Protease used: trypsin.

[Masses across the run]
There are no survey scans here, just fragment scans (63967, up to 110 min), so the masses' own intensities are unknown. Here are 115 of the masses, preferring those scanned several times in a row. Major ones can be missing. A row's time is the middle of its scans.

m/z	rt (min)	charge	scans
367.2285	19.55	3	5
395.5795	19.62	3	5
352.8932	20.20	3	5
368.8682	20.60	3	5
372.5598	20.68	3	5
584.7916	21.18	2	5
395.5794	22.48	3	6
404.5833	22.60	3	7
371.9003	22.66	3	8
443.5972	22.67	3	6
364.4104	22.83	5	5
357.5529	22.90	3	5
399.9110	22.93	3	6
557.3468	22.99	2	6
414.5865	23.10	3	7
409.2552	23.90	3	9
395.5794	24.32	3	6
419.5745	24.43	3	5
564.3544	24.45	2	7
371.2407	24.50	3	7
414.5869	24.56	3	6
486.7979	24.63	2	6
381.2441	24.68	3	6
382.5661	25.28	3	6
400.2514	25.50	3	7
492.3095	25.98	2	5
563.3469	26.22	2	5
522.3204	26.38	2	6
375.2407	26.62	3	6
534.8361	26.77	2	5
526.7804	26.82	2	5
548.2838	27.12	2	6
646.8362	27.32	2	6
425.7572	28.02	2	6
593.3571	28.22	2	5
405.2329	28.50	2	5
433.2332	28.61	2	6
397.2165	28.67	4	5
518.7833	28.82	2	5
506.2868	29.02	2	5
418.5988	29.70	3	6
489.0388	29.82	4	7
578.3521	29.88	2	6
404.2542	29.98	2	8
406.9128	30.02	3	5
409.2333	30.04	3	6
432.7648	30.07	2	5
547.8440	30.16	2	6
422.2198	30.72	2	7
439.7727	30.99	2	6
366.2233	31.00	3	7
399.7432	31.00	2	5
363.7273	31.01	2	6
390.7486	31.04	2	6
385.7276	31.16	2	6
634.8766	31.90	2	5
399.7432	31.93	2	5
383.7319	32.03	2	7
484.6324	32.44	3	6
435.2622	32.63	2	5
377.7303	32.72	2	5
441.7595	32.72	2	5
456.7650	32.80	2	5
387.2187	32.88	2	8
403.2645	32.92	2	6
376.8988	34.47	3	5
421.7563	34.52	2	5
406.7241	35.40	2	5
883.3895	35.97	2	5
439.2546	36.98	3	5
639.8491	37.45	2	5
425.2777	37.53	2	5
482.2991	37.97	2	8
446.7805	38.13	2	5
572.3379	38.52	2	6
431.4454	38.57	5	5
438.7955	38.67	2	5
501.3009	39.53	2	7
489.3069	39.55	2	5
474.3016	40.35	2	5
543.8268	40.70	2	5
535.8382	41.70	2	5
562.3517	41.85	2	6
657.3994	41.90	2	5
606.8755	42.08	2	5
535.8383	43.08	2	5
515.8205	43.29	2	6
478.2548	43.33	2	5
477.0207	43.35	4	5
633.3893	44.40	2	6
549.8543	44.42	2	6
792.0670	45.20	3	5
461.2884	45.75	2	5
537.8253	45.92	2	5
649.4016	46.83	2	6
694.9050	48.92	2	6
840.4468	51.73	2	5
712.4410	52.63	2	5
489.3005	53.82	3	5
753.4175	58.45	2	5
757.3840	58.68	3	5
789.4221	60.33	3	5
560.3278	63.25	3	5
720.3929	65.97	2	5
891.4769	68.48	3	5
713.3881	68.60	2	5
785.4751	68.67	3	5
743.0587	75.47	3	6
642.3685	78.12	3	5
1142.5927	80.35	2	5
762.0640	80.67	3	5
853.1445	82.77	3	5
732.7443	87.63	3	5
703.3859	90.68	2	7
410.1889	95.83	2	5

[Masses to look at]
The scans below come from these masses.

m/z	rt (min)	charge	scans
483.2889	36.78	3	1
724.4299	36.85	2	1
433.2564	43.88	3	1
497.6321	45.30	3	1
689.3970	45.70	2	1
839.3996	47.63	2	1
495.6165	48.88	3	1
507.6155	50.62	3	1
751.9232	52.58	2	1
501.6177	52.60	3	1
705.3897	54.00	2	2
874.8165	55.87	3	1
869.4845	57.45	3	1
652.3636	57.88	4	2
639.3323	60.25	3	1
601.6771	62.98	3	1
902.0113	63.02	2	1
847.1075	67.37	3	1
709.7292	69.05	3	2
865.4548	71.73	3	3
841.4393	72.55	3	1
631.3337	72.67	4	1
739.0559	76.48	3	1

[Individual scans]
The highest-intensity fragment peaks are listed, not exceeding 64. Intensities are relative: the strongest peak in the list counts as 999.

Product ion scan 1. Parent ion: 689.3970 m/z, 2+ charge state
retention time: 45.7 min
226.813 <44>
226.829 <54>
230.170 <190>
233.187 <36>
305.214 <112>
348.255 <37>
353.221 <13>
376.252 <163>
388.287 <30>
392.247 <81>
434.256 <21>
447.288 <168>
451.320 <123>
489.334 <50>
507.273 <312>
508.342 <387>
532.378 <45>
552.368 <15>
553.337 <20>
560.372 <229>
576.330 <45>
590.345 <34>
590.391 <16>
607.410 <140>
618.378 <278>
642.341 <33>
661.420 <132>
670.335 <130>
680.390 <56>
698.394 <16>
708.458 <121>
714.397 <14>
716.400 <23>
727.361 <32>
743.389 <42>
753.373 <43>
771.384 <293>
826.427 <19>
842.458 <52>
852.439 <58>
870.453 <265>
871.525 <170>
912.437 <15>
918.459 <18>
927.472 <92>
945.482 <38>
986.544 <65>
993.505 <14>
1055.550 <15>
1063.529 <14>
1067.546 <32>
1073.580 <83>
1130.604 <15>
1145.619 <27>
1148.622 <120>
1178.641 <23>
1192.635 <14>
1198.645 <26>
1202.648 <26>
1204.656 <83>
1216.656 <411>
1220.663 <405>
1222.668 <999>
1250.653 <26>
Proposed peptide: [TMTpro]-SN[Deamidated]YTVGK[TMTpro]
ID confidence: 99%
Close rivals: -
Labelled peaks: 451.32: y1 +K[TMTpro] | 508.34: y2 +G | 607.41: y3 +V | 708.46: y4 +T | 871.53: y5 +Y | 986.54: y6 +N[Deamidated] | 392.25: b1 +[TMTpro]-S | 507.27: b2 +N[Deamidated] | 670.34: b3 +Y | 771.38: b4 +T | 870.45: b5 +V | 927.47: b6 +G | 753.37: b4-H2O | 852.44: b5-H2O | 642.34: a3 | 743.39: a4 | 842.46: a5 | 680.39: precursor-H2O++ | 305.21: intact tag

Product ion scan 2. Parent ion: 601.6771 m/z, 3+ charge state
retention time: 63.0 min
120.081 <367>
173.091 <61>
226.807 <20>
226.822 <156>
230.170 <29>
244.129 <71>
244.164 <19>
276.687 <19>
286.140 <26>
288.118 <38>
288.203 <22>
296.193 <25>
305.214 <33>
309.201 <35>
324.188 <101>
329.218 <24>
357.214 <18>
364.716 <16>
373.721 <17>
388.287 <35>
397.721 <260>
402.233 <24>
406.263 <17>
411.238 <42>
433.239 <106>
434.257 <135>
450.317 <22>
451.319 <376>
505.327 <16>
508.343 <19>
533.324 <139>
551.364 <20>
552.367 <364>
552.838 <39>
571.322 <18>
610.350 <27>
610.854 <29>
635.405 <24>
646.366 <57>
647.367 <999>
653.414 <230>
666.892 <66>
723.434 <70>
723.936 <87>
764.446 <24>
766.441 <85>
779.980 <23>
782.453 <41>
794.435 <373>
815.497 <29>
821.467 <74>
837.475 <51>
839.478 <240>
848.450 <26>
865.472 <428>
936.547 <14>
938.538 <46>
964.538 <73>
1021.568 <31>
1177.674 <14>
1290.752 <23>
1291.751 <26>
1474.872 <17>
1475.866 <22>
Proposed peptide: [TMTpro]-EVNFAVGETTK[TMTpro]
ID confidence: 99%
Close rivals: -
Labelled peaks: 451.32: y1 +K[TMTpro] | 552.37: y2 +T | 276.69: y2++ | 653.41: y3 +T | 782.45: y4 +E | 839.48: y5 +G | 938.54: y6 +V | 434.26: b1 +[TMTpro]-E | 533.32: b2 +V | 647.37: b3 +N | 794.44: b4 +F | 865.47: b5 +A | 964.54: b6 +V | 1021.57: b7 +G | 635.41: y3-H2O | 764.45: y4-H2O | 821.47: y5-H2O | 411.24: y5-H2O++ | 848.45: b5-NH3 | 406.26: a1 | 505.33: a2 | 766.44: a4 | 837.48: a5 | 936.55: a6 | 286.14: int VGE | 288.12: int GET | 120.08: immonium F | 305.21: intact tag

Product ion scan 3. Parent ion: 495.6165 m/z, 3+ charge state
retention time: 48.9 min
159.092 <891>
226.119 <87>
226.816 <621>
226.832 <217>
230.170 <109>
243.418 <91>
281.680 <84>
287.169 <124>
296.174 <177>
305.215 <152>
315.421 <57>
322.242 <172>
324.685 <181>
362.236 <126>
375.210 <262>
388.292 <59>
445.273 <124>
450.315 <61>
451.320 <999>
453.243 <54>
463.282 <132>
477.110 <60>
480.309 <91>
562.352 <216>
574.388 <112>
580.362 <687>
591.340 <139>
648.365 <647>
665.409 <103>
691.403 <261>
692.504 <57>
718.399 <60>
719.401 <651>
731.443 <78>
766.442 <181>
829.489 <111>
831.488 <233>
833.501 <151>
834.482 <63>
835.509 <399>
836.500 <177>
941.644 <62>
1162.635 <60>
Proposed peptide: [TMTpro]-GTQGAWEK[TMTpro]
ID confidence: 99%
Close rivals: -
Labelled peaks: 451.32: y1 +K[TMTpro] | 580.36: y2 +E | 766.44: y3 +W | 362.24: b1 +[TMTpro]-G | 463.28: b2 +T | 591.34: b3 +Q | 648.37: b4 +G | 719.40: b5 +A | 562.35: y2-H2O | 281.68: y2-H2O++ | 375.21: y3-NH3++ | 445.27: b2-H2O | 691.40: a5 | 159.09: immonium W | 305.22: intact tag

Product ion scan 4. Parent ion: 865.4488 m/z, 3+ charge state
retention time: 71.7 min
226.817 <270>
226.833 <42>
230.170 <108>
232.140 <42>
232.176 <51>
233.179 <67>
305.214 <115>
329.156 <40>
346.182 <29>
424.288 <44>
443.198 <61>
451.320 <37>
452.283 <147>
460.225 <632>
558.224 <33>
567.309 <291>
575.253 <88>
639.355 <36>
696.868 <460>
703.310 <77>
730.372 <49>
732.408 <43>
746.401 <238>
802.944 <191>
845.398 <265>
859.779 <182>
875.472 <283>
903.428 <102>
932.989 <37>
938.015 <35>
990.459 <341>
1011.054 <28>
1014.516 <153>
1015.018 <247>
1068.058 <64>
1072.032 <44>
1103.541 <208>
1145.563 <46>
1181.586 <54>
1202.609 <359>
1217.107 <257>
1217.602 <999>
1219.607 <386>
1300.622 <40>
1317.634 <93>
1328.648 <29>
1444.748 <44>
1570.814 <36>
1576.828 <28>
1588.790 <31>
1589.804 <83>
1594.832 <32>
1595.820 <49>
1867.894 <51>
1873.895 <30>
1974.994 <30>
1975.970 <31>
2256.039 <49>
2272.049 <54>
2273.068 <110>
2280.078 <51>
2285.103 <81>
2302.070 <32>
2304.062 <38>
Proposed peptide: [TMTpro]-FDYDK[TMTpro]DVISSLQDNNGR
ID confidence: 99%
Close rivals: -
Labelled peaks: 232.14: y2 +GR | 346.18: y3 +N | 460.23: y4 +N | 575.25: y5 +D | 703.31: y6 +Q | 903.43: y8 +SL | 990.46: y9 +S | 1103.54: y10 +I | 1202.61: y11 +V | 1317.63: y12 +D | 875.47: y13++ +K[TMTpro] | 932.99: y14++ +D | 1014.52: y15++ +Y | 1072.03: y16++ +D | 452.28: b1 +[TMTpro]-F | 567.31: b2 +D | 730.37: b3 +Y | 845.40: b4 +D | 639.36: b5++ +K[TMTpro] | 696.87: b6++ +D | 746.40: b7++ +V | 802.94: b8++ +I | 1068.06: b13++ | 329.16: y3-NH3 | 443.20: y4-NH3 | 558.22: y5-NH3 | 1300.62: y12-NH3 | 424.29: a1 | 859.78: precursor-NH3+++ | 305.21: intact tag | 1015.02: y15++ isotope

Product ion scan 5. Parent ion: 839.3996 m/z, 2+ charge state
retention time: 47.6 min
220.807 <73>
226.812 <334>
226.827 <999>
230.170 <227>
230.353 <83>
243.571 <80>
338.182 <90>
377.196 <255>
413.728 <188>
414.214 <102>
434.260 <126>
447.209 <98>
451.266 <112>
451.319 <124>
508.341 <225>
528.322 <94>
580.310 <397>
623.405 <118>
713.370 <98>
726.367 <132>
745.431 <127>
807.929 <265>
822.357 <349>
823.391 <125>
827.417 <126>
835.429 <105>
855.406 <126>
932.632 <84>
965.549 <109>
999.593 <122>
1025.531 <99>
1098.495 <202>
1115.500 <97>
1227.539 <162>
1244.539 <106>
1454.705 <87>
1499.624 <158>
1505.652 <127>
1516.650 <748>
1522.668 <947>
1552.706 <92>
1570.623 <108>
Proposed peptide: [TMTpro]-EEYEQDEIYR
ID confidence: 99%
Close rivals: -
Labelled peaks: 338.18: y2 +YR | 451.27: y3 +I | 580.31: y4 +E | 823.39: y6 +QD | 1115.50: y8 +YE | 1244.54: y9 +E | 434.26: b1 +[TMTpro]-E | 726.37: b3 +EY | 855.41: b4 +E | 1098.50: b6 +QD | 1227.54: b7 +E | 827.42: a4

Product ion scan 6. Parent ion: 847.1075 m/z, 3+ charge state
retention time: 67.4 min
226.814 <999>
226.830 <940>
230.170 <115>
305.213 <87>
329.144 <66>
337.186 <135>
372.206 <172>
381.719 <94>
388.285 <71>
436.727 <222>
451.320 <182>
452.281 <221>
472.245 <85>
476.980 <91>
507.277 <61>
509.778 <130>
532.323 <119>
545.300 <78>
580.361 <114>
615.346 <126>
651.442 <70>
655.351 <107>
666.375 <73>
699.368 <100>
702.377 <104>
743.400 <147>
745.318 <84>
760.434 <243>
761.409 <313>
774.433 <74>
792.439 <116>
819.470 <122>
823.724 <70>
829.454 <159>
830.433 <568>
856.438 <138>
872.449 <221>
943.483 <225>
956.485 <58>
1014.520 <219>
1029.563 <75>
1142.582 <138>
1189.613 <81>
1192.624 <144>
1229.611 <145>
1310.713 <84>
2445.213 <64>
Proposed peptide: [TMTpro]-FYQEAAQSPVGTVEM[Oxidation]EK[TMTpro] via the M+1 peak
ID confidence: 99%
Close rivals: -
Labelled peaks: 451.32: y1 +K[TMTpro] | 580.36: y2 +E | 856.44: y4 +EM[Oxidation] | 655.35: y9++ | 452.28: b1 +[TMTpro]-F | 615.35: b2 +Y | 743.40: b3 +Q | 872.45: b4 +E | 943.48: b5 +A | 1014.52: b6 +A | 1142.58: b7 +Q | 1229.61: b8 +S | 792.44: y4-CH4SO | 329.14: int QEA | 305.21: intact tag

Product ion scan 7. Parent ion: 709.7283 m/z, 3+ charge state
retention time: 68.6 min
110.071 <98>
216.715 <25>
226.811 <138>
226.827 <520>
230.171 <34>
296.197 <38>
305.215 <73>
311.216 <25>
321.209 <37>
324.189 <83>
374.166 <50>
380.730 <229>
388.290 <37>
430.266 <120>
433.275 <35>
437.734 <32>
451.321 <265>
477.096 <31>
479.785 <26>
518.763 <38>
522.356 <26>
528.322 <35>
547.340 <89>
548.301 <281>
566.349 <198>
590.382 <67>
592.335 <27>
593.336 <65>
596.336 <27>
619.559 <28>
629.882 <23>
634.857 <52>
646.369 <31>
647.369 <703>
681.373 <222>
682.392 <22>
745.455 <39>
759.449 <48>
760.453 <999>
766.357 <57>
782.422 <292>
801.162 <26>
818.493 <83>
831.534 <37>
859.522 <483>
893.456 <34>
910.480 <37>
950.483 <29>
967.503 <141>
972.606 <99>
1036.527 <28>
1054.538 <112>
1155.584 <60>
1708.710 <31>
Proposed peptide: [TMTpro]-GADVLVLTSGQTDN[Deamidated]K[TMTpro]
ID confidence: 99%
Close rivals: -
Labelled peaks: 451.32: y1 +K[TMTpro] | 566.35: y2 +N[Deamidated] | 681.37: y3 +D | 782.42: y4 +T | 910.48: y5 +Q | 967.50: y6 +G | 1054.54: y7 +S | 1155.58: y8 +T | 433.28: b2 +[TMTpro]-GA | 548.30: b3 +D | 647.37: b4 +V | 760.45: b5 +L | 859.52: b6 +V | 972.61: b7 +L | 893.46: y5-NH3 | 950.48: y6-NH3 | 1036.53: y7-H2O | 518.76: y7-H2O++ | 374.17: int TSGQ | 305.22: intact tag

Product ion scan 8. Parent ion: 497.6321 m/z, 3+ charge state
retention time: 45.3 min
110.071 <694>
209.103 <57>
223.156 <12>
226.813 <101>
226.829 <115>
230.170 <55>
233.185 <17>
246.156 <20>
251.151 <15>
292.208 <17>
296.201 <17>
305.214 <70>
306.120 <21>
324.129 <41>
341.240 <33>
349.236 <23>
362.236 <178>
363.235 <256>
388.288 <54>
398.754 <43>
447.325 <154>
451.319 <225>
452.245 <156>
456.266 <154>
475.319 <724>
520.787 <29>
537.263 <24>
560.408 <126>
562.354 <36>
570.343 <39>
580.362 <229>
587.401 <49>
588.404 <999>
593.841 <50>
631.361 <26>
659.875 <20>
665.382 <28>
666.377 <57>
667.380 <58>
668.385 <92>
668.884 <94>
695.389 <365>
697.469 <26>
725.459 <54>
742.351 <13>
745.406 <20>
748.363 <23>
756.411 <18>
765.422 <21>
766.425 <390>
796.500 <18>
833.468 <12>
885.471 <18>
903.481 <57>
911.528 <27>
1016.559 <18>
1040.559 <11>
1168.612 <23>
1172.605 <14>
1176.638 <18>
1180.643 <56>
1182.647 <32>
Proposed peptide: [TMTpro]-GIIHADEK[TMTpro]
ID confidence: 99%
Close rivals: -
Labelled peaks: 451.32: y1 +K[TMTpro] | 580.36: y2 +E | 695.39: y3 +D | 766.43: y4 +A | 903.48: y5 +H | 452.25: y5++ | 1016.56: y6 +I | 362.24: b1 +[TMTpro]-G | 475.32: b2 +I | 588.40: b3 +I | 725.46: b4 +H | 363.24: b4++ | 796.50: b5 +A | 398.75: b5++ | 911.53: b6 +D | 456.27: b6++ | 1040.56: b7 +E | 520.79: b7++ | 562.35: y2-H2O | 885.47: y5-H2O | 447.33: a2 | 560.41: a3 | 697.47: a4 | 209.10: int HA | 223.16: int IH-CO | 251.15: int IH | 324.13: int HAD | 110.07: immonium H | 305.21: intact tag

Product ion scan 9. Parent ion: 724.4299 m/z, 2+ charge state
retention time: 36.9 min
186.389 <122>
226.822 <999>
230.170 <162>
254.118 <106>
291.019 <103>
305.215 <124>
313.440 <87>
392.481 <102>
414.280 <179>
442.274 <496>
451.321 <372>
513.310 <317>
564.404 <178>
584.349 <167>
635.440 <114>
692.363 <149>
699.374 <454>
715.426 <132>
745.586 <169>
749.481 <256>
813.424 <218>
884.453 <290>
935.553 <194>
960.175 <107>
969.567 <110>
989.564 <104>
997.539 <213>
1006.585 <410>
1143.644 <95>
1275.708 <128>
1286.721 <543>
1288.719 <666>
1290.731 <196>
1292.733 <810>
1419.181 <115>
Proposed peptide: [TMTpro]-HAADNALK[TMTpro]
ID confidence: 99%
Close rivals: -
Labelled peaks: 451.32: y1 +K[TMTpro] | 564.40: y2 +L | 635.44: y3 +A | 749.48: y4 +N | 935.55: y6 +AD | 1006.59: y7 +A | 442.27: b1 +[TMTpro]-H | 513.31: b2 +A | 584.35: b3 +A | 699.37: b4 +D | 813.42: b5 +N | 884.45: b6 +A | 997.54: b7 +L | 989.56: y7-NH3 | 414.28: a1 | 715.43: precursor-H2O++ | 305.22: intact tag

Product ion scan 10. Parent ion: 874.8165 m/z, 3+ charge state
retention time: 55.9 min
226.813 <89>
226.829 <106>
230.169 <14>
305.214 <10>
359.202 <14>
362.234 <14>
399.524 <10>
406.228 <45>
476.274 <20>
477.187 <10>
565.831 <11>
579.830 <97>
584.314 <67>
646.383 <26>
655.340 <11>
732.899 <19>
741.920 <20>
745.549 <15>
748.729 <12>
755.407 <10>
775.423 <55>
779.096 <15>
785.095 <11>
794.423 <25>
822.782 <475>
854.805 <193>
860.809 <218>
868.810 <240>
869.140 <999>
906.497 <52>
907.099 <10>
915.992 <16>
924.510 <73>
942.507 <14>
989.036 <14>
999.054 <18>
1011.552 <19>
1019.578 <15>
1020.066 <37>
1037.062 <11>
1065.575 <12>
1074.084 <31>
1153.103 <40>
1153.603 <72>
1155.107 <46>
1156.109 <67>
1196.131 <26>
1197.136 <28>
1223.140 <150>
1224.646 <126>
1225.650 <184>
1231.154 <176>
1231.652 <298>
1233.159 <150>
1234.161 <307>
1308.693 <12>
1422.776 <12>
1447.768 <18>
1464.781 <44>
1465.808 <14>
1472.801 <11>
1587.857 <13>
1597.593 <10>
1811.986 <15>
Proposed peptide: [TMTpro]-GNGIELGGRPINISEARPQAP[Oxidation]R
ID confidence: 35%
Close rivals: -
Labelled peaks: 359.20: y3 +AP[Oxidation]R | 584.31: y5 +PQ | 406.23: y7++ +AR | 1464.78: y13 | 732.90: y13++ | 924.51: y17++ | 989.04: y18++ +E | 1074.08: y20++ +GI | 362.23: b1 +[TMTpro]-G | 476.27: b2 +N | 646.38: b4 +GI | 775.42: b5 +E | 579.83: b9++ | 741.92: b12++ +PIN | 1811.99: b15 +ISE | 906.50: b15++ | 1020.07: b17++ +AR | 794.42: y7-NH3 | 1447.77: y13-NH3 | 915.99: y17-NH3++ | 1037.06: y19-NH3++ | 1065.58: y20-NH3++ | 1465.81: b12-NH3 | 1011.55: b17-NH3++ | 868.81: precursor-H2O+++ | 869.14: precursor-NH3+++ | 305.21: intact tag

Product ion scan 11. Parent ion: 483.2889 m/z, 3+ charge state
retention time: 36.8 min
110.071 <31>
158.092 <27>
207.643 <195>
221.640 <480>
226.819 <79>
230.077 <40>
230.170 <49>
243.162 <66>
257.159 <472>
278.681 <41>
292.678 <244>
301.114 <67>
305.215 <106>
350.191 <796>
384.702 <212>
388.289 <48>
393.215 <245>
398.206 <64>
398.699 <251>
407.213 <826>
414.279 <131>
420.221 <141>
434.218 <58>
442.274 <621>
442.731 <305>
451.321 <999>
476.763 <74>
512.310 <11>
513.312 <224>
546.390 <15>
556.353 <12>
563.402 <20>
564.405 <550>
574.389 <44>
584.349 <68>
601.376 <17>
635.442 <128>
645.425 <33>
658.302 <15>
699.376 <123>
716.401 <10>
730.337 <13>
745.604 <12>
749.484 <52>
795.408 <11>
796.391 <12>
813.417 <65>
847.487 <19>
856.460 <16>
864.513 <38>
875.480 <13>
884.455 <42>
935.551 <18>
Same neutral mass as scan 9, at another charge and at about the same time. Recurring here: that scan's b4, b5, b6, y1, y2, y3, y4 and y6.
Proposed peptide: [TMTpro]-HAADNALK[TMTpro]
ID confidence: 99%
Close rivals: -
Labelled peaks: 451.32: y1 +K[TMTpro] | 564.41: y2 +L | 635.44: y3 +A | 749.48: y4 +N | 864.51: y5 +D | 935.55: y6 +A | 442.27: b1 +[TMTpro]-H | 221.64: b1++ | 513.31: b2 +A | 257.16: b2++ | 584.35: b3 +A | 292.68: b3++ | 699.38: b4 +D | 350.19: b4++ | 813.42: b5 +N | 407.21: b5++ | 884.46: b6 +A | 442.73: b6++ | 847.49: y5-NH3 | 795.41: b5-H2O | 796.39: b5-NH3 | 398.21: b5-H2O++ | 398.70: b5-NH3++ | 434.22: b6-NH3++ | 414.28: a1 | 556.35: a3 | 856.46: a6 | 230.08: int DN | 301.11: int ADN | 110.07: immonium H | 305.22: intact tag

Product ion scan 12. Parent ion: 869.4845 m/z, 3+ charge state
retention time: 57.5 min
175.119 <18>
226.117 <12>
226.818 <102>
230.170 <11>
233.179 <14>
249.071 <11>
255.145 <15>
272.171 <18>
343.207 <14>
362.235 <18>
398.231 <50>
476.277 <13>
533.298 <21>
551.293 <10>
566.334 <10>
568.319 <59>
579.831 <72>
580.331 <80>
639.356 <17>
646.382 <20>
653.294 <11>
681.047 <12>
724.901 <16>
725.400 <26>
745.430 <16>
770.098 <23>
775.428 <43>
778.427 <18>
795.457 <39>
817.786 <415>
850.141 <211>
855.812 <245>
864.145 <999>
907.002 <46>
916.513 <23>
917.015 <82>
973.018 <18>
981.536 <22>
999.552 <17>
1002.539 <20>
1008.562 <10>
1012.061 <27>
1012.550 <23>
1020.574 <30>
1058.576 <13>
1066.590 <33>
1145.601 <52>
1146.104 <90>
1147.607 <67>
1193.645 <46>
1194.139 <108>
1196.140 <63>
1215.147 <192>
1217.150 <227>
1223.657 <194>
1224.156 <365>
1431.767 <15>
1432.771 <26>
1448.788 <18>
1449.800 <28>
Proposed peptide: [TMTpro]-GNGIELGGRPINISEARPQAPR
ID confidence: 90%
Close rivals: -
Labelled peaks: 175.12: y1 +R | 272.17: y2 +P | 343.21: y3 +A | 568.32: y5 +PQ | 795.46: y7 +AR | 398.23: y7++ | 1448.79: y13 | 724.90: y13++ | 916.51: y17++ | 362.24: b1 +[TMTpro]-G | 476.28: b2 +N | 533.30: b3 +G | 646.38: b4 +I | 775.43: b5 +E | 579.83: b9++ | 255.15: y2-NH3 | 551.29: y5-NH3 | 778.43: y7-NH3 | 1431.77: y13-NH3 | 580.33: b9++ isotope | 725.40: y13++ isotope | 1449.80: y13 isotope

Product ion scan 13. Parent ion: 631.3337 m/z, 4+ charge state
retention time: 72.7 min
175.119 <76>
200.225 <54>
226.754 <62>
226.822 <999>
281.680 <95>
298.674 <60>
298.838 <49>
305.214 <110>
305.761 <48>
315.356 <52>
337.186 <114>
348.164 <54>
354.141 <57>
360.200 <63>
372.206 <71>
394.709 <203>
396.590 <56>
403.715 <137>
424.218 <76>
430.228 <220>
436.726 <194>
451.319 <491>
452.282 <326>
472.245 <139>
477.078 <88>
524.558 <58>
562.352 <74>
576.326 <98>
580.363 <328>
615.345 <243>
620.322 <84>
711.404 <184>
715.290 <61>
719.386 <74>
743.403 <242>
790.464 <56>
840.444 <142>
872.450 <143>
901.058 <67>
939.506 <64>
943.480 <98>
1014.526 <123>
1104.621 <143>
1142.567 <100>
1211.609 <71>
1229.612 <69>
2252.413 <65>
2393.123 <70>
Proposed peptide: [TMTpro]-FYQEAAQSPVGTVEMEK[TMTpro]
ID confidence: 99%
Close rivals: -
Labelled peaks: 451.32: y1 +K[TMTpro] | 580.36: y2 +E | 711.40: y3 +M | 840.44: y4 +E | 939.51: y5 +V | 452.28: b1 +[TMTpro]-F | 615.35: b2 +Y | 743.40: b3 +Q | 872.45: b4 +E | 943.48: b5 +A | 1014.53: b6 +A | 1142.57: b7 +Q | 1229.61: b8 +S | 562.35: y2-H2O | 281.68: y2-H2O++ | 1211.61: b8-H2O | 305.21: intact tag

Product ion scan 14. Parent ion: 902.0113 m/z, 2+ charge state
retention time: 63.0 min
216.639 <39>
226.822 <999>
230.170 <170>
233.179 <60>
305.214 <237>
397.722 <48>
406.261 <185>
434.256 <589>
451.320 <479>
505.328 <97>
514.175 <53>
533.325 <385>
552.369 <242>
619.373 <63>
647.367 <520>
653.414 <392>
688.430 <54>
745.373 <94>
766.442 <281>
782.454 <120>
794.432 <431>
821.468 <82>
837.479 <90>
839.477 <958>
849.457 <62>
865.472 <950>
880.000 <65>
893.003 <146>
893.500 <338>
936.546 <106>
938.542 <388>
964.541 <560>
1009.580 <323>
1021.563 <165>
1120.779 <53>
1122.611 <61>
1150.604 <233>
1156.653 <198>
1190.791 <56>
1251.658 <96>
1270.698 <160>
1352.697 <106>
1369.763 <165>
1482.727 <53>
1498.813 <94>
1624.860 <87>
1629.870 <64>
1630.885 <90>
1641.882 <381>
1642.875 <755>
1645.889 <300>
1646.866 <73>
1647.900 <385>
The same neutral mass as scan 2, at another charge and at about the same time. The peaks in common include scan 2's b6, b7, y1, y2, y3, y4, y5 and y6.
Proposed peptide: [TMTpro]-EVNFAVGETTK[TMTpro]
ID confidence: 99%
Close rivals: -
Labelled peaks: 451.32: y1 +K[TMTpro] | 552.37: y2 +T | 653.41: y3 +T | 782.45: y4 +E | 839.48: y5 +G | 938.54: y6 +V | 1009.58: y7 +A | 1156.65: y8 +F | 1270.70: y9 +N | 1369.76: y10 +V | 434.26: b1 +[TMTpro]-E | 533.33: b2 +V | 647.37: b3 +N | 794.43: b4 +F | 865.47: b5 +A | 964.54: b6 +V | 1021.56: b7 +G | 1150.60: b8 +E | 1251.66: b9 +T | 1352.70: b10 +T | 821.47: y5-H2O | 406.26: a1 | 505.33: a2 | 619.37: a3 | 766.44: a4 | 837.48: a5 | 936.55: a6 | 1122.61: a8 | 893.00: precursor-H2O++ | 893.50: precursor-NH3++ | 305.21: intact tag

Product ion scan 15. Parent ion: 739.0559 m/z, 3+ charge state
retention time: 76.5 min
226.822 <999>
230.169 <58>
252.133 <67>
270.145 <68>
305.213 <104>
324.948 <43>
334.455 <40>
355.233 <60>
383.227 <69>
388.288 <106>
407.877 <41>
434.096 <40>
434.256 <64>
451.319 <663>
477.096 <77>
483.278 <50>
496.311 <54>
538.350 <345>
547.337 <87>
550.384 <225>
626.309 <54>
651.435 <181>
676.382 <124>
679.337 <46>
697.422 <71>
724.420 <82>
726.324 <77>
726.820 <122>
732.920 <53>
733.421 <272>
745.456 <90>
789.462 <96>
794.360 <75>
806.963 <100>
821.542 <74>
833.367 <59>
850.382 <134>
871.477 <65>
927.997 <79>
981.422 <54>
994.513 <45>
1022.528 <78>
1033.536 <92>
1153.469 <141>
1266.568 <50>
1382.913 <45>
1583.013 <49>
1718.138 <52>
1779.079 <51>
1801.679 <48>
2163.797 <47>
Proposed peptide: [TMTpro]-DSNGDGMGDLQGLISK[TMTpro]
ID confidence: 99%
Close rivals: -
Labelled peaks: 451.32: y1 +K[TMTpro] | 538.35: y2 +S | 651.44: y3 +I | 821.54: y5 +GL | 850.38: b6 | 981.42: b7 +M | 1153.47: b9 +GD | 305.21: intact tag

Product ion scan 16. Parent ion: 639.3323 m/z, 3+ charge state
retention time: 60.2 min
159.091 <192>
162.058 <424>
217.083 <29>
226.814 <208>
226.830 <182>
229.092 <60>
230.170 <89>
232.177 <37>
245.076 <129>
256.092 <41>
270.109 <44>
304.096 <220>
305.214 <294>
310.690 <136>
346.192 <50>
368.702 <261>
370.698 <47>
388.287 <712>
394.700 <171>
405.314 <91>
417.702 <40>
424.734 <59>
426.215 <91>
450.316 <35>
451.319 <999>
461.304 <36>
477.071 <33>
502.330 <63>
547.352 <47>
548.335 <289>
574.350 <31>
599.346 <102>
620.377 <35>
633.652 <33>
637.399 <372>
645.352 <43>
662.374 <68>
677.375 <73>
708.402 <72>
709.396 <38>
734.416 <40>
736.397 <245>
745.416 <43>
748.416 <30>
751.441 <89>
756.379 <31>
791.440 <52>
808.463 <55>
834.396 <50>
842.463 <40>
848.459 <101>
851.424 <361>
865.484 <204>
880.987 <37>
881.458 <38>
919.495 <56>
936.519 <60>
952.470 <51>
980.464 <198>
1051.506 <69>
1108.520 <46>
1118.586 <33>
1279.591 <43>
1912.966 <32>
Proposed peptide: [Acetyl]-M[Oxidation]NK[TMTpro]DEAGGNWK[TMTpro]
ID confidence: 99%
Close rivals: -
Labelled peaks: 451.32: y1 +K[TMTpro] | 637.40: y2 +W | 751.44: y3 +N | 808.46: y4 +G | 865.48: y5 +G | 936.52: y6 +A | 304.10: b2 +[Acetyl]-M[Oxidation]N | 736.40: b3 +K[TMTpro] | 368.70: b3++ | 851.42: b4 +D | 426.22: b4++ | 980.46: b5 +E | 1051.51: b6 +A | 1108.52: b7 +G | 1279.59: b9 +GN | 620.38: y2-NH3 | 310.69: y2-NH3++ | 734.42: y3-NH3 | 791.44: y4-NH3 | 848.46: y5-NH3 | 424.73: y5-NH3++ | 919.50: y6-NH3 | 834.40: b4-NH3 | 417.70: b4-NH3++ | 162.06: a1 | 708.40: a3 | 952.47: a5 | 633.65: precursor-NH3+++ | 217.08: int DE-CO | 229.09: int GGN | 245.08: int DE | 547.35: int NK[TMTpro] | 548.34: int K[TMTpro]D | 662.37: int NK[TMTpro]D | 677.38: int K[TMTpro]DE | 748.42: int K[TMTpro]DEA | 159.09: immonium W | 305.21: intact tag

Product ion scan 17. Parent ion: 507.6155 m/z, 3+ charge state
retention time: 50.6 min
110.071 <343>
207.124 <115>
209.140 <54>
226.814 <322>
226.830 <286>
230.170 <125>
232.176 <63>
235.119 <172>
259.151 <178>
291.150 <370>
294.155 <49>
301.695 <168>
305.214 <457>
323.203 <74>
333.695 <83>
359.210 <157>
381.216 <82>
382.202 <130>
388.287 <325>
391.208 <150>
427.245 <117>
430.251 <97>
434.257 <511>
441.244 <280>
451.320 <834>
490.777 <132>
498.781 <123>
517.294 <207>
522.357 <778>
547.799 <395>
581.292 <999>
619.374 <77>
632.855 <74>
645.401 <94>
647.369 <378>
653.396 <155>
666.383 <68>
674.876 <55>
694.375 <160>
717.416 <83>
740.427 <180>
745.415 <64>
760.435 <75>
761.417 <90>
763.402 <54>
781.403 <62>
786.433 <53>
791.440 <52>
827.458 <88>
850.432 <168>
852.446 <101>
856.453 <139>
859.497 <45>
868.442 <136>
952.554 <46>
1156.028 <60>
Proposed peptide: [TMTpro]-EM[Oxidation]ISSMAK[TMTpro]
ID confidence: 99%
Close rivals: -
Labelled peaks: 451.32: y1 +K[TMTpro] | 522.36: y2 +A | 653.40: y3 +M | 740.43: y4 +S | 827.46: y5 +S | 434.26: b1 +[TMTpro]-E | 581.29: b2 +M[Oxidation] | 694.38: b3 +I | 781.40: b4 +S | 868.44: b5 +S | 517.29: b2-CH4SO | 763.40: b4-H2O | 850.43: b5-H2O | 666.38: a3 | 305.21: intact tag

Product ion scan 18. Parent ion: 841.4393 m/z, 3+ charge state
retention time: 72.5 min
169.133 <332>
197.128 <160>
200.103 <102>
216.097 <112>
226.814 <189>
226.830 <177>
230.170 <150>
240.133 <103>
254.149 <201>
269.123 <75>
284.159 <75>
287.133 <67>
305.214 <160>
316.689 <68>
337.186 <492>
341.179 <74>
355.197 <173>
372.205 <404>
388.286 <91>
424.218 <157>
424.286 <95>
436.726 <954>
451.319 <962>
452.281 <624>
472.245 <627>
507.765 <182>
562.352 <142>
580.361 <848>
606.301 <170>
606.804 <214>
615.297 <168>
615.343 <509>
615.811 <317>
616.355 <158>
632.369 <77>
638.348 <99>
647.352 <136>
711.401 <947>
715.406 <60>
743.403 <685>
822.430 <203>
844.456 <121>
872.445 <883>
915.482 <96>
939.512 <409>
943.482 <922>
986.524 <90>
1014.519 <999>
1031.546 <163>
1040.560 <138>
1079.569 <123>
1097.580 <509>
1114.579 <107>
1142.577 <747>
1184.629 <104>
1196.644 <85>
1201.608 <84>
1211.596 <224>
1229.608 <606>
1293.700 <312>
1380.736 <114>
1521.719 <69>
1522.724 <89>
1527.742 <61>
The same neutral mass as scan 13, at another charge and at about the same time. Shared peaks include that scan's b5, b6, b7, b8, y1, y2, y3 and y5.
Proposed peptide: [TMTpro]-FYQEAAQSPVGTVEMEK[TMTpro]
ID confidence: 99%
Close rivals: -
Labelled peaks: 451.32: y1 +K[TMTpro] | 580.36: y2 +E | 711.40: y3 +M | 939.51: y5 +VE | 1040.56: y6 +T | 1097.58: y7 +G | 1196.64: y8 +V | 1293.70: y9 +P | 647.35: y9++ | 1380.74: y10 +S | 452.28: b1 +[TMTpro]-F | 615.34: b2 +Y | 743.40: b3 +Q | 872.45: b4 +E | 943.48: b5 +A | 1014.52: b6 +A | 1142.58: b7 +Q | 1229.61: b8 +S | 562.35: y2-H2O | 822.43: y4-H2O | 1079.57: y7-H2O | 638.35: y9-H2O++ | 1211.60: b8-H2O | 424.29: a1 | 715.41: a3 | 844.46: a4 | 915.48: a5 | 986.52: a6 | 1114.58: a7 | 1201.61: a8 | 169.13: int PV-CO | 197.13: int PV | 200.10: int AQ | 216.10: int QS | 254.15: int PVG | 269.12: int AQS-H2O | 284.16: int SPV | 287.13: int AQS | 341.18: int SPVG | 355.20: int PVGT | 305.21: intact tag

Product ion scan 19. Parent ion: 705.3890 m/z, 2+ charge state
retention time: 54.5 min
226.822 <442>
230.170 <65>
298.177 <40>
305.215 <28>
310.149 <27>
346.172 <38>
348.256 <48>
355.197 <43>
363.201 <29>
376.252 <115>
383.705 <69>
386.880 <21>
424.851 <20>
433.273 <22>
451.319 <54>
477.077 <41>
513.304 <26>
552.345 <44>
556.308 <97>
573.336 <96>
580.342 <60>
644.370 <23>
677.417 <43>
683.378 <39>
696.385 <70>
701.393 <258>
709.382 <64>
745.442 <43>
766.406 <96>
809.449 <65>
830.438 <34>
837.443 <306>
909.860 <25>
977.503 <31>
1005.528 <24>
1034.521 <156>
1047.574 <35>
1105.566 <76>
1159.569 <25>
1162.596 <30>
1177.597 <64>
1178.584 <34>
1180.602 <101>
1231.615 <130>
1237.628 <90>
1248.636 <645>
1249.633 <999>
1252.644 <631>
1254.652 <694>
Proposed peptide: [TMTpro]-AGFEGAPLSTR
ID confidence: 99%
Close rivals: -
Labelled peaks: 363.20: y3 +STR | 573.34: y5 +PL | 644.37: y6 +A | 701.39: y7 +G | 830.44: y8 +E | 977.50: y9 +F | 1034.52: y10 +G | 376.25: b1 +[TMTpro]-A | 433.27: b2 +G | 580.34: b3 +F | 709.38: b4 +E | 766.41: b5 +G | 837.44: b6 +A | 1047.57: b8 +PL | 346.17: y3-NH3 | 556.31: y5-NH3 | 683.38: y7-H2O | 348.26: a1 | 552.35: a3 | 809.45: a6 | 696.39: precursor-H2O++ | 298.18: int PLS | 305.22: intact tag

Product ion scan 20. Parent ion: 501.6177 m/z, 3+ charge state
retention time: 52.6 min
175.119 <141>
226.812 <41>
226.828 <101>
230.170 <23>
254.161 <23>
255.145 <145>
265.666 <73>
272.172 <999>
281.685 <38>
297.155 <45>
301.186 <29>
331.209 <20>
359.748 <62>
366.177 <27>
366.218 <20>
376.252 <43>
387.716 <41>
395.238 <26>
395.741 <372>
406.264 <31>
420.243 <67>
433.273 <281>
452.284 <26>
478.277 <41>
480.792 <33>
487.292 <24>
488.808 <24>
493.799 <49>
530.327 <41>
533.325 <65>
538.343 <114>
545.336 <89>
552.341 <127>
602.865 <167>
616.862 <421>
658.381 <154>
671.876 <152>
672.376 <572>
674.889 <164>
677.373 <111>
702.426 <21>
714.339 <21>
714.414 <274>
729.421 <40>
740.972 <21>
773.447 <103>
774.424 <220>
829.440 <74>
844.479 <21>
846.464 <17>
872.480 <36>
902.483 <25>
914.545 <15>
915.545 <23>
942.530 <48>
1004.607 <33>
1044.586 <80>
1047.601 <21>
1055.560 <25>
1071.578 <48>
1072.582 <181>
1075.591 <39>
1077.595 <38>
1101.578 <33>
Proposed peptide: [TMTpro]-AGPAGAPAQFGVR
ID confidence: 99%
Close rivals: -
Labelled peaks: 175.12: y1 +R | 331.21: y3 +GV | 478.28: y4 +F | 677.37: y6 +AQ | 774.42: y7 +P | 387.72: y7++ | 902.48: y9 +GA | 376.25: b1 +[TMTpro]-A | 433.27: b2 +G | 530.33: b3 +P | 658.38: b5 +AG | 729.42: b6 +A
Further peaks fit a co-eluting peptide: [TMTpro]-TRIDLTVEPR (3+), giving 272.17: y2 | 714.41: y6 | 829.44: y7 | 942.53: y8 | 1004.61: b6

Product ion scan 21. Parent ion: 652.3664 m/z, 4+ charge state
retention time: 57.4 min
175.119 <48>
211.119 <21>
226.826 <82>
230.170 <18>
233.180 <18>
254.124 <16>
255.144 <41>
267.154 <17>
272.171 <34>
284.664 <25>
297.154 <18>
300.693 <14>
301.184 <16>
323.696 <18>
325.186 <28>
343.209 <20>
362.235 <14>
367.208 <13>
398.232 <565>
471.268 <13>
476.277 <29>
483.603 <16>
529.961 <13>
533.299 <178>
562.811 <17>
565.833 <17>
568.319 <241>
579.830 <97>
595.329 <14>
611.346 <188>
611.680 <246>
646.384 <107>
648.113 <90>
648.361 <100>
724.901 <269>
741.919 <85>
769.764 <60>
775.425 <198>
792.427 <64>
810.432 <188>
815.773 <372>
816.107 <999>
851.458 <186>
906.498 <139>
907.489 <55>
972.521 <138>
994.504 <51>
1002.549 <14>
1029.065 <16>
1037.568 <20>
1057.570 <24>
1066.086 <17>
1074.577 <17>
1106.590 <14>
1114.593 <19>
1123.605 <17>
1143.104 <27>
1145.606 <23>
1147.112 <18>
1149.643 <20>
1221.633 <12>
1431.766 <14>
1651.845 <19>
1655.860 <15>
Same neutral mass as scan 12, in a different charge state and at about the same time. The peaks in common include that scan's b5, b9++, y1, y2, y3, y5, y7++ and y13++.
Proposed peptide: [TMTpro]-GNGIELGGRPINISEARPQAPR
ID confidence: 99%
Close rivals: -
Labelled peaks: 175.12: y1 +R | 272.17: y2 +P | 343.21: y3 +A | 471.27: y4 +Q | 568.32: y5 +P | 284.66: y5++ | 398.23: y7++ +AR | 562.81: y10++ +ISE | 724.90: y13++ +PIN | 483.60: y13+++ | 611.35: y17+++ | 1037.57: y19++ +IE | 1066.09: y20++ +G | 362.24: b1 +[TMTpro]-G | 476.28: b2 +N | 533.30: b3 +G | 646.38: b4 +I | 775.43: b5 +E | 1002.55: b8 +LGG | 579.83: b9++ +R | 741.92: b12++ +PIN | 906.50: b15++ +ISE | 255.14: y2-NH3 | 994.50: y9-NH3 | 1221.63: y11-NH3 | 1431.77: y13-NH3 | 851.46: y16-NH3++ | 972.52: y18-NH3++ | 1029.07: y19-NH3++ | 1057.57: y20-NH3++ | 1114.59: y21-NH3++ | 648.11: precursor-NH3++++ | 297.15: int PQA | 325.19: int PIN | 611.68: y17+++ isotope | 648.36: precursor-NH3++++ isotope

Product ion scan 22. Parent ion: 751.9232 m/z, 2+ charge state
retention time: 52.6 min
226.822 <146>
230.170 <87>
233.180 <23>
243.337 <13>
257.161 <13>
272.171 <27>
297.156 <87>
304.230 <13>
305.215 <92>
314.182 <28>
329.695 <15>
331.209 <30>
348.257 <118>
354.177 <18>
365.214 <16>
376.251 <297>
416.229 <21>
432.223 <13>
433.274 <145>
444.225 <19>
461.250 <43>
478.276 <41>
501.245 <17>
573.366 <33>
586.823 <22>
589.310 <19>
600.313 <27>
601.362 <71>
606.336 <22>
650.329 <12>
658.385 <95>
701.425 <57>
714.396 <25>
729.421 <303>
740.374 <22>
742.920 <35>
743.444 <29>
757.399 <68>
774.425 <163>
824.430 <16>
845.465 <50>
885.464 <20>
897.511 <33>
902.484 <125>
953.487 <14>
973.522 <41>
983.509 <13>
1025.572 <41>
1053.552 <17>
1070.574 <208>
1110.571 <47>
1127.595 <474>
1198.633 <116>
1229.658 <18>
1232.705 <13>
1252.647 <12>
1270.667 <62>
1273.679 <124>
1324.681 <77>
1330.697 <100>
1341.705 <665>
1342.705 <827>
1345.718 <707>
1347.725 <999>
Same neutral mass as scan 20, at another charge and at about the same time. Shared peaks include that scan's b1, b2, b5, b6, y3, y4, y7 and y9.
Proposed peptide: [TMTpro]-AGPAGAPAQFGVR
ID confidence: 99%
Close rivals: -
Labelled peaks: 331.21: y3 +GVR | 478.28: y4 +F | 606.34: y5 +Q | 774.43: y7 +PA | 845.47: y8 +A | 902.48: y9 +G | 973.52: y10 +A | 1070.57: y11 +P | 1127.60: y12 +G | 376.25: b1 +[TMTpro]-A | 433.27: b2 +G | 601.36: b4 +PA | 658.39: b5 +G | 729.42: b6 +A | 897.51: b8 +PA | 1025.57: b9 +Q | 1229.66: b11 +FG | 257.16: y2-NH3 | 314.18: y3-NH3 | 461.25: y4-NH3 | 589.31: y5-NH3 | 757.40: y7-NH3 | 885.46: y9-NH3 | 1053.55: y11-NH3 | 1110.57: y12-NH3 | 348.26: a1 | 573.37: a4 | 701.43: a6 | 742.92: precursor-H2O++ | 297.16: int PAQ | 432.22: int QFGV | 444.23: int PAQF | 501.25: int PAQFG | 600.31: int PAQFGV | 305.22: intact tag

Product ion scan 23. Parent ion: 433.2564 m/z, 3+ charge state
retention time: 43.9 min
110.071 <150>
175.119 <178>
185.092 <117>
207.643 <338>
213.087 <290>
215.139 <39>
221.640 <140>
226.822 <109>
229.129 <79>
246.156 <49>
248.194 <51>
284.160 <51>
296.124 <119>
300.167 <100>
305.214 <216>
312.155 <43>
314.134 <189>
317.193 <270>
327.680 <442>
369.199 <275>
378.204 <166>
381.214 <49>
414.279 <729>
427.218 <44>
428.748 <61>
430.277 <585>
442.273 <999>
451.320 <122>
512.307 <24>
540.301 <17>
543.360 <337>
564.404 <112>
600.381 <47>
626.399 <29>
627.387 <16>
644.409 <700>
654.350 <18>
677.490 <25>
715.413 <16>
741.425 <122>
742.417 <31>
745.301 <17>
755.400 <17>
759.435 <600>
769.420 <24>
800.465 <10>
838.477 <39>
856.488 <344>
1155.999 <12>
Proposed peptide: [TMTpro]-HPDTLLAAR
ID confidence: 99%
Close rivals: -
Labelled peaks: 175.12: y1 +R | 246.16: y2 +A | 317.19: y3 +A | 430.28: y4 +L | 543.36: y5 +L | 644.41: y6 +T | 759.44: y7 +D | 856.49: y8 +P | 428.75: y8++ | 442.27: b1 +[TMTpro]-H | 221.64: b1++ | 654.35: b3 +PD | 327.68: b3++ | 755.40: b4 +T | 378.20: b4++ | 229.13: y2-NH3 | 300.17: y3-NH3 | 626.40: y6-H2O | 627.39: y6-NH3 | 741.43: y7-H2O | 838.48: y8-H2O | 369.20: b4-H2O++ | 414.28: a1 | 185.09: int PD-CO | 213.09: int PD | 215.14: int TL | 296.12: int PDT-H2O | 314.13: int PDT | 427.22: int PDTL | 540.30: int PDTLL | 110.07: immonium H | 305.21: intact tag

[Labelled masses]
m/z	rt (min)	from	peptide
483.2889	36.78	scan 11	[TMTpro]-HAADNALK[TMTpro]
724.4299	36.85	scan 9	[TMTpro]-HAADNALK[TMTpro]
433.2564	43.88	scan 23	[TMTpro]-HPDTLLAAR
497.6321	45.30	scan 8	[TMTpro]-GIIHADEK[TMTpro]
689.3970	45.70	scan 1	[TMTpro]-SN[Deamidated]YTVGK[TMTpro]
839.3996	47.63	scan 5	[TMTpro]-EEYEQDEIYR
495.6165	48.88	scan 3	[TMTpro]-GTQGAWEK[TMTpro]
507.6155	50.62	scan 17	[TMTpro]-EM[Oxidation]ISSMAK[TMTpro]
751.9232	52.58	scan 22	[TMTpro]-AGPAGAPAQFGVR
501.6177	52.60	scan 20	[TMTpro]-AGPAGAPAQFGVR
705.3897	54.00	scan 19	[TMTpro]-AGFEGAPLSTR
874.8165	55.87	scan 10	[TMTpro]-GNGIELGGRPINISEARPQAP[Oxidation]R (only a guess)
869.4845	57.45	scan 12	[TMTpro]-GNGIELGGRPINISEARPQAPR
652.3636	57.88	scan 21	[TMTpro]-GNGIELGGRPINISEARPQAPR
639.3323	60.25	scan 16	[Acetyl]-M[Oxidation]NK[TMTpro]DEAGGNWK[TMTpro]
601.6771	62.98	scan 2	[TMTpro]-EVNFAVGETTK[TMTpro]
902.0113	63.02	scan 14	[TMTpro]-EVNFAVGETTK[TMTpro]
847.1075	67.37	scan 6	[TMTpro]-FYQEAAQSPVGTVEM[Oxidation]EK[TMTpro] via the M+1 peak
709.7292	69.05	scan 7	[TMTpro]-GADVLVLTSGQTDN[Deamidated]K[TMTpro]
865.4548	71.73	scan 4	[TMTpro]-FDYDK[TMTpro]DVISSLQDNNGR
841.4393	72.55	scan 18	[TMTpro]-FYQEAAQSPVGTVEMEK[TMTpro]
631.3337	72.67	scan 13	[TMTpro]-FYQEAAQSPVGTVEMEK[TMTpro]
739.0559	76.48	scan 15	[TMTpro]-DSNGDGMGDLQGLISK[TMTpro]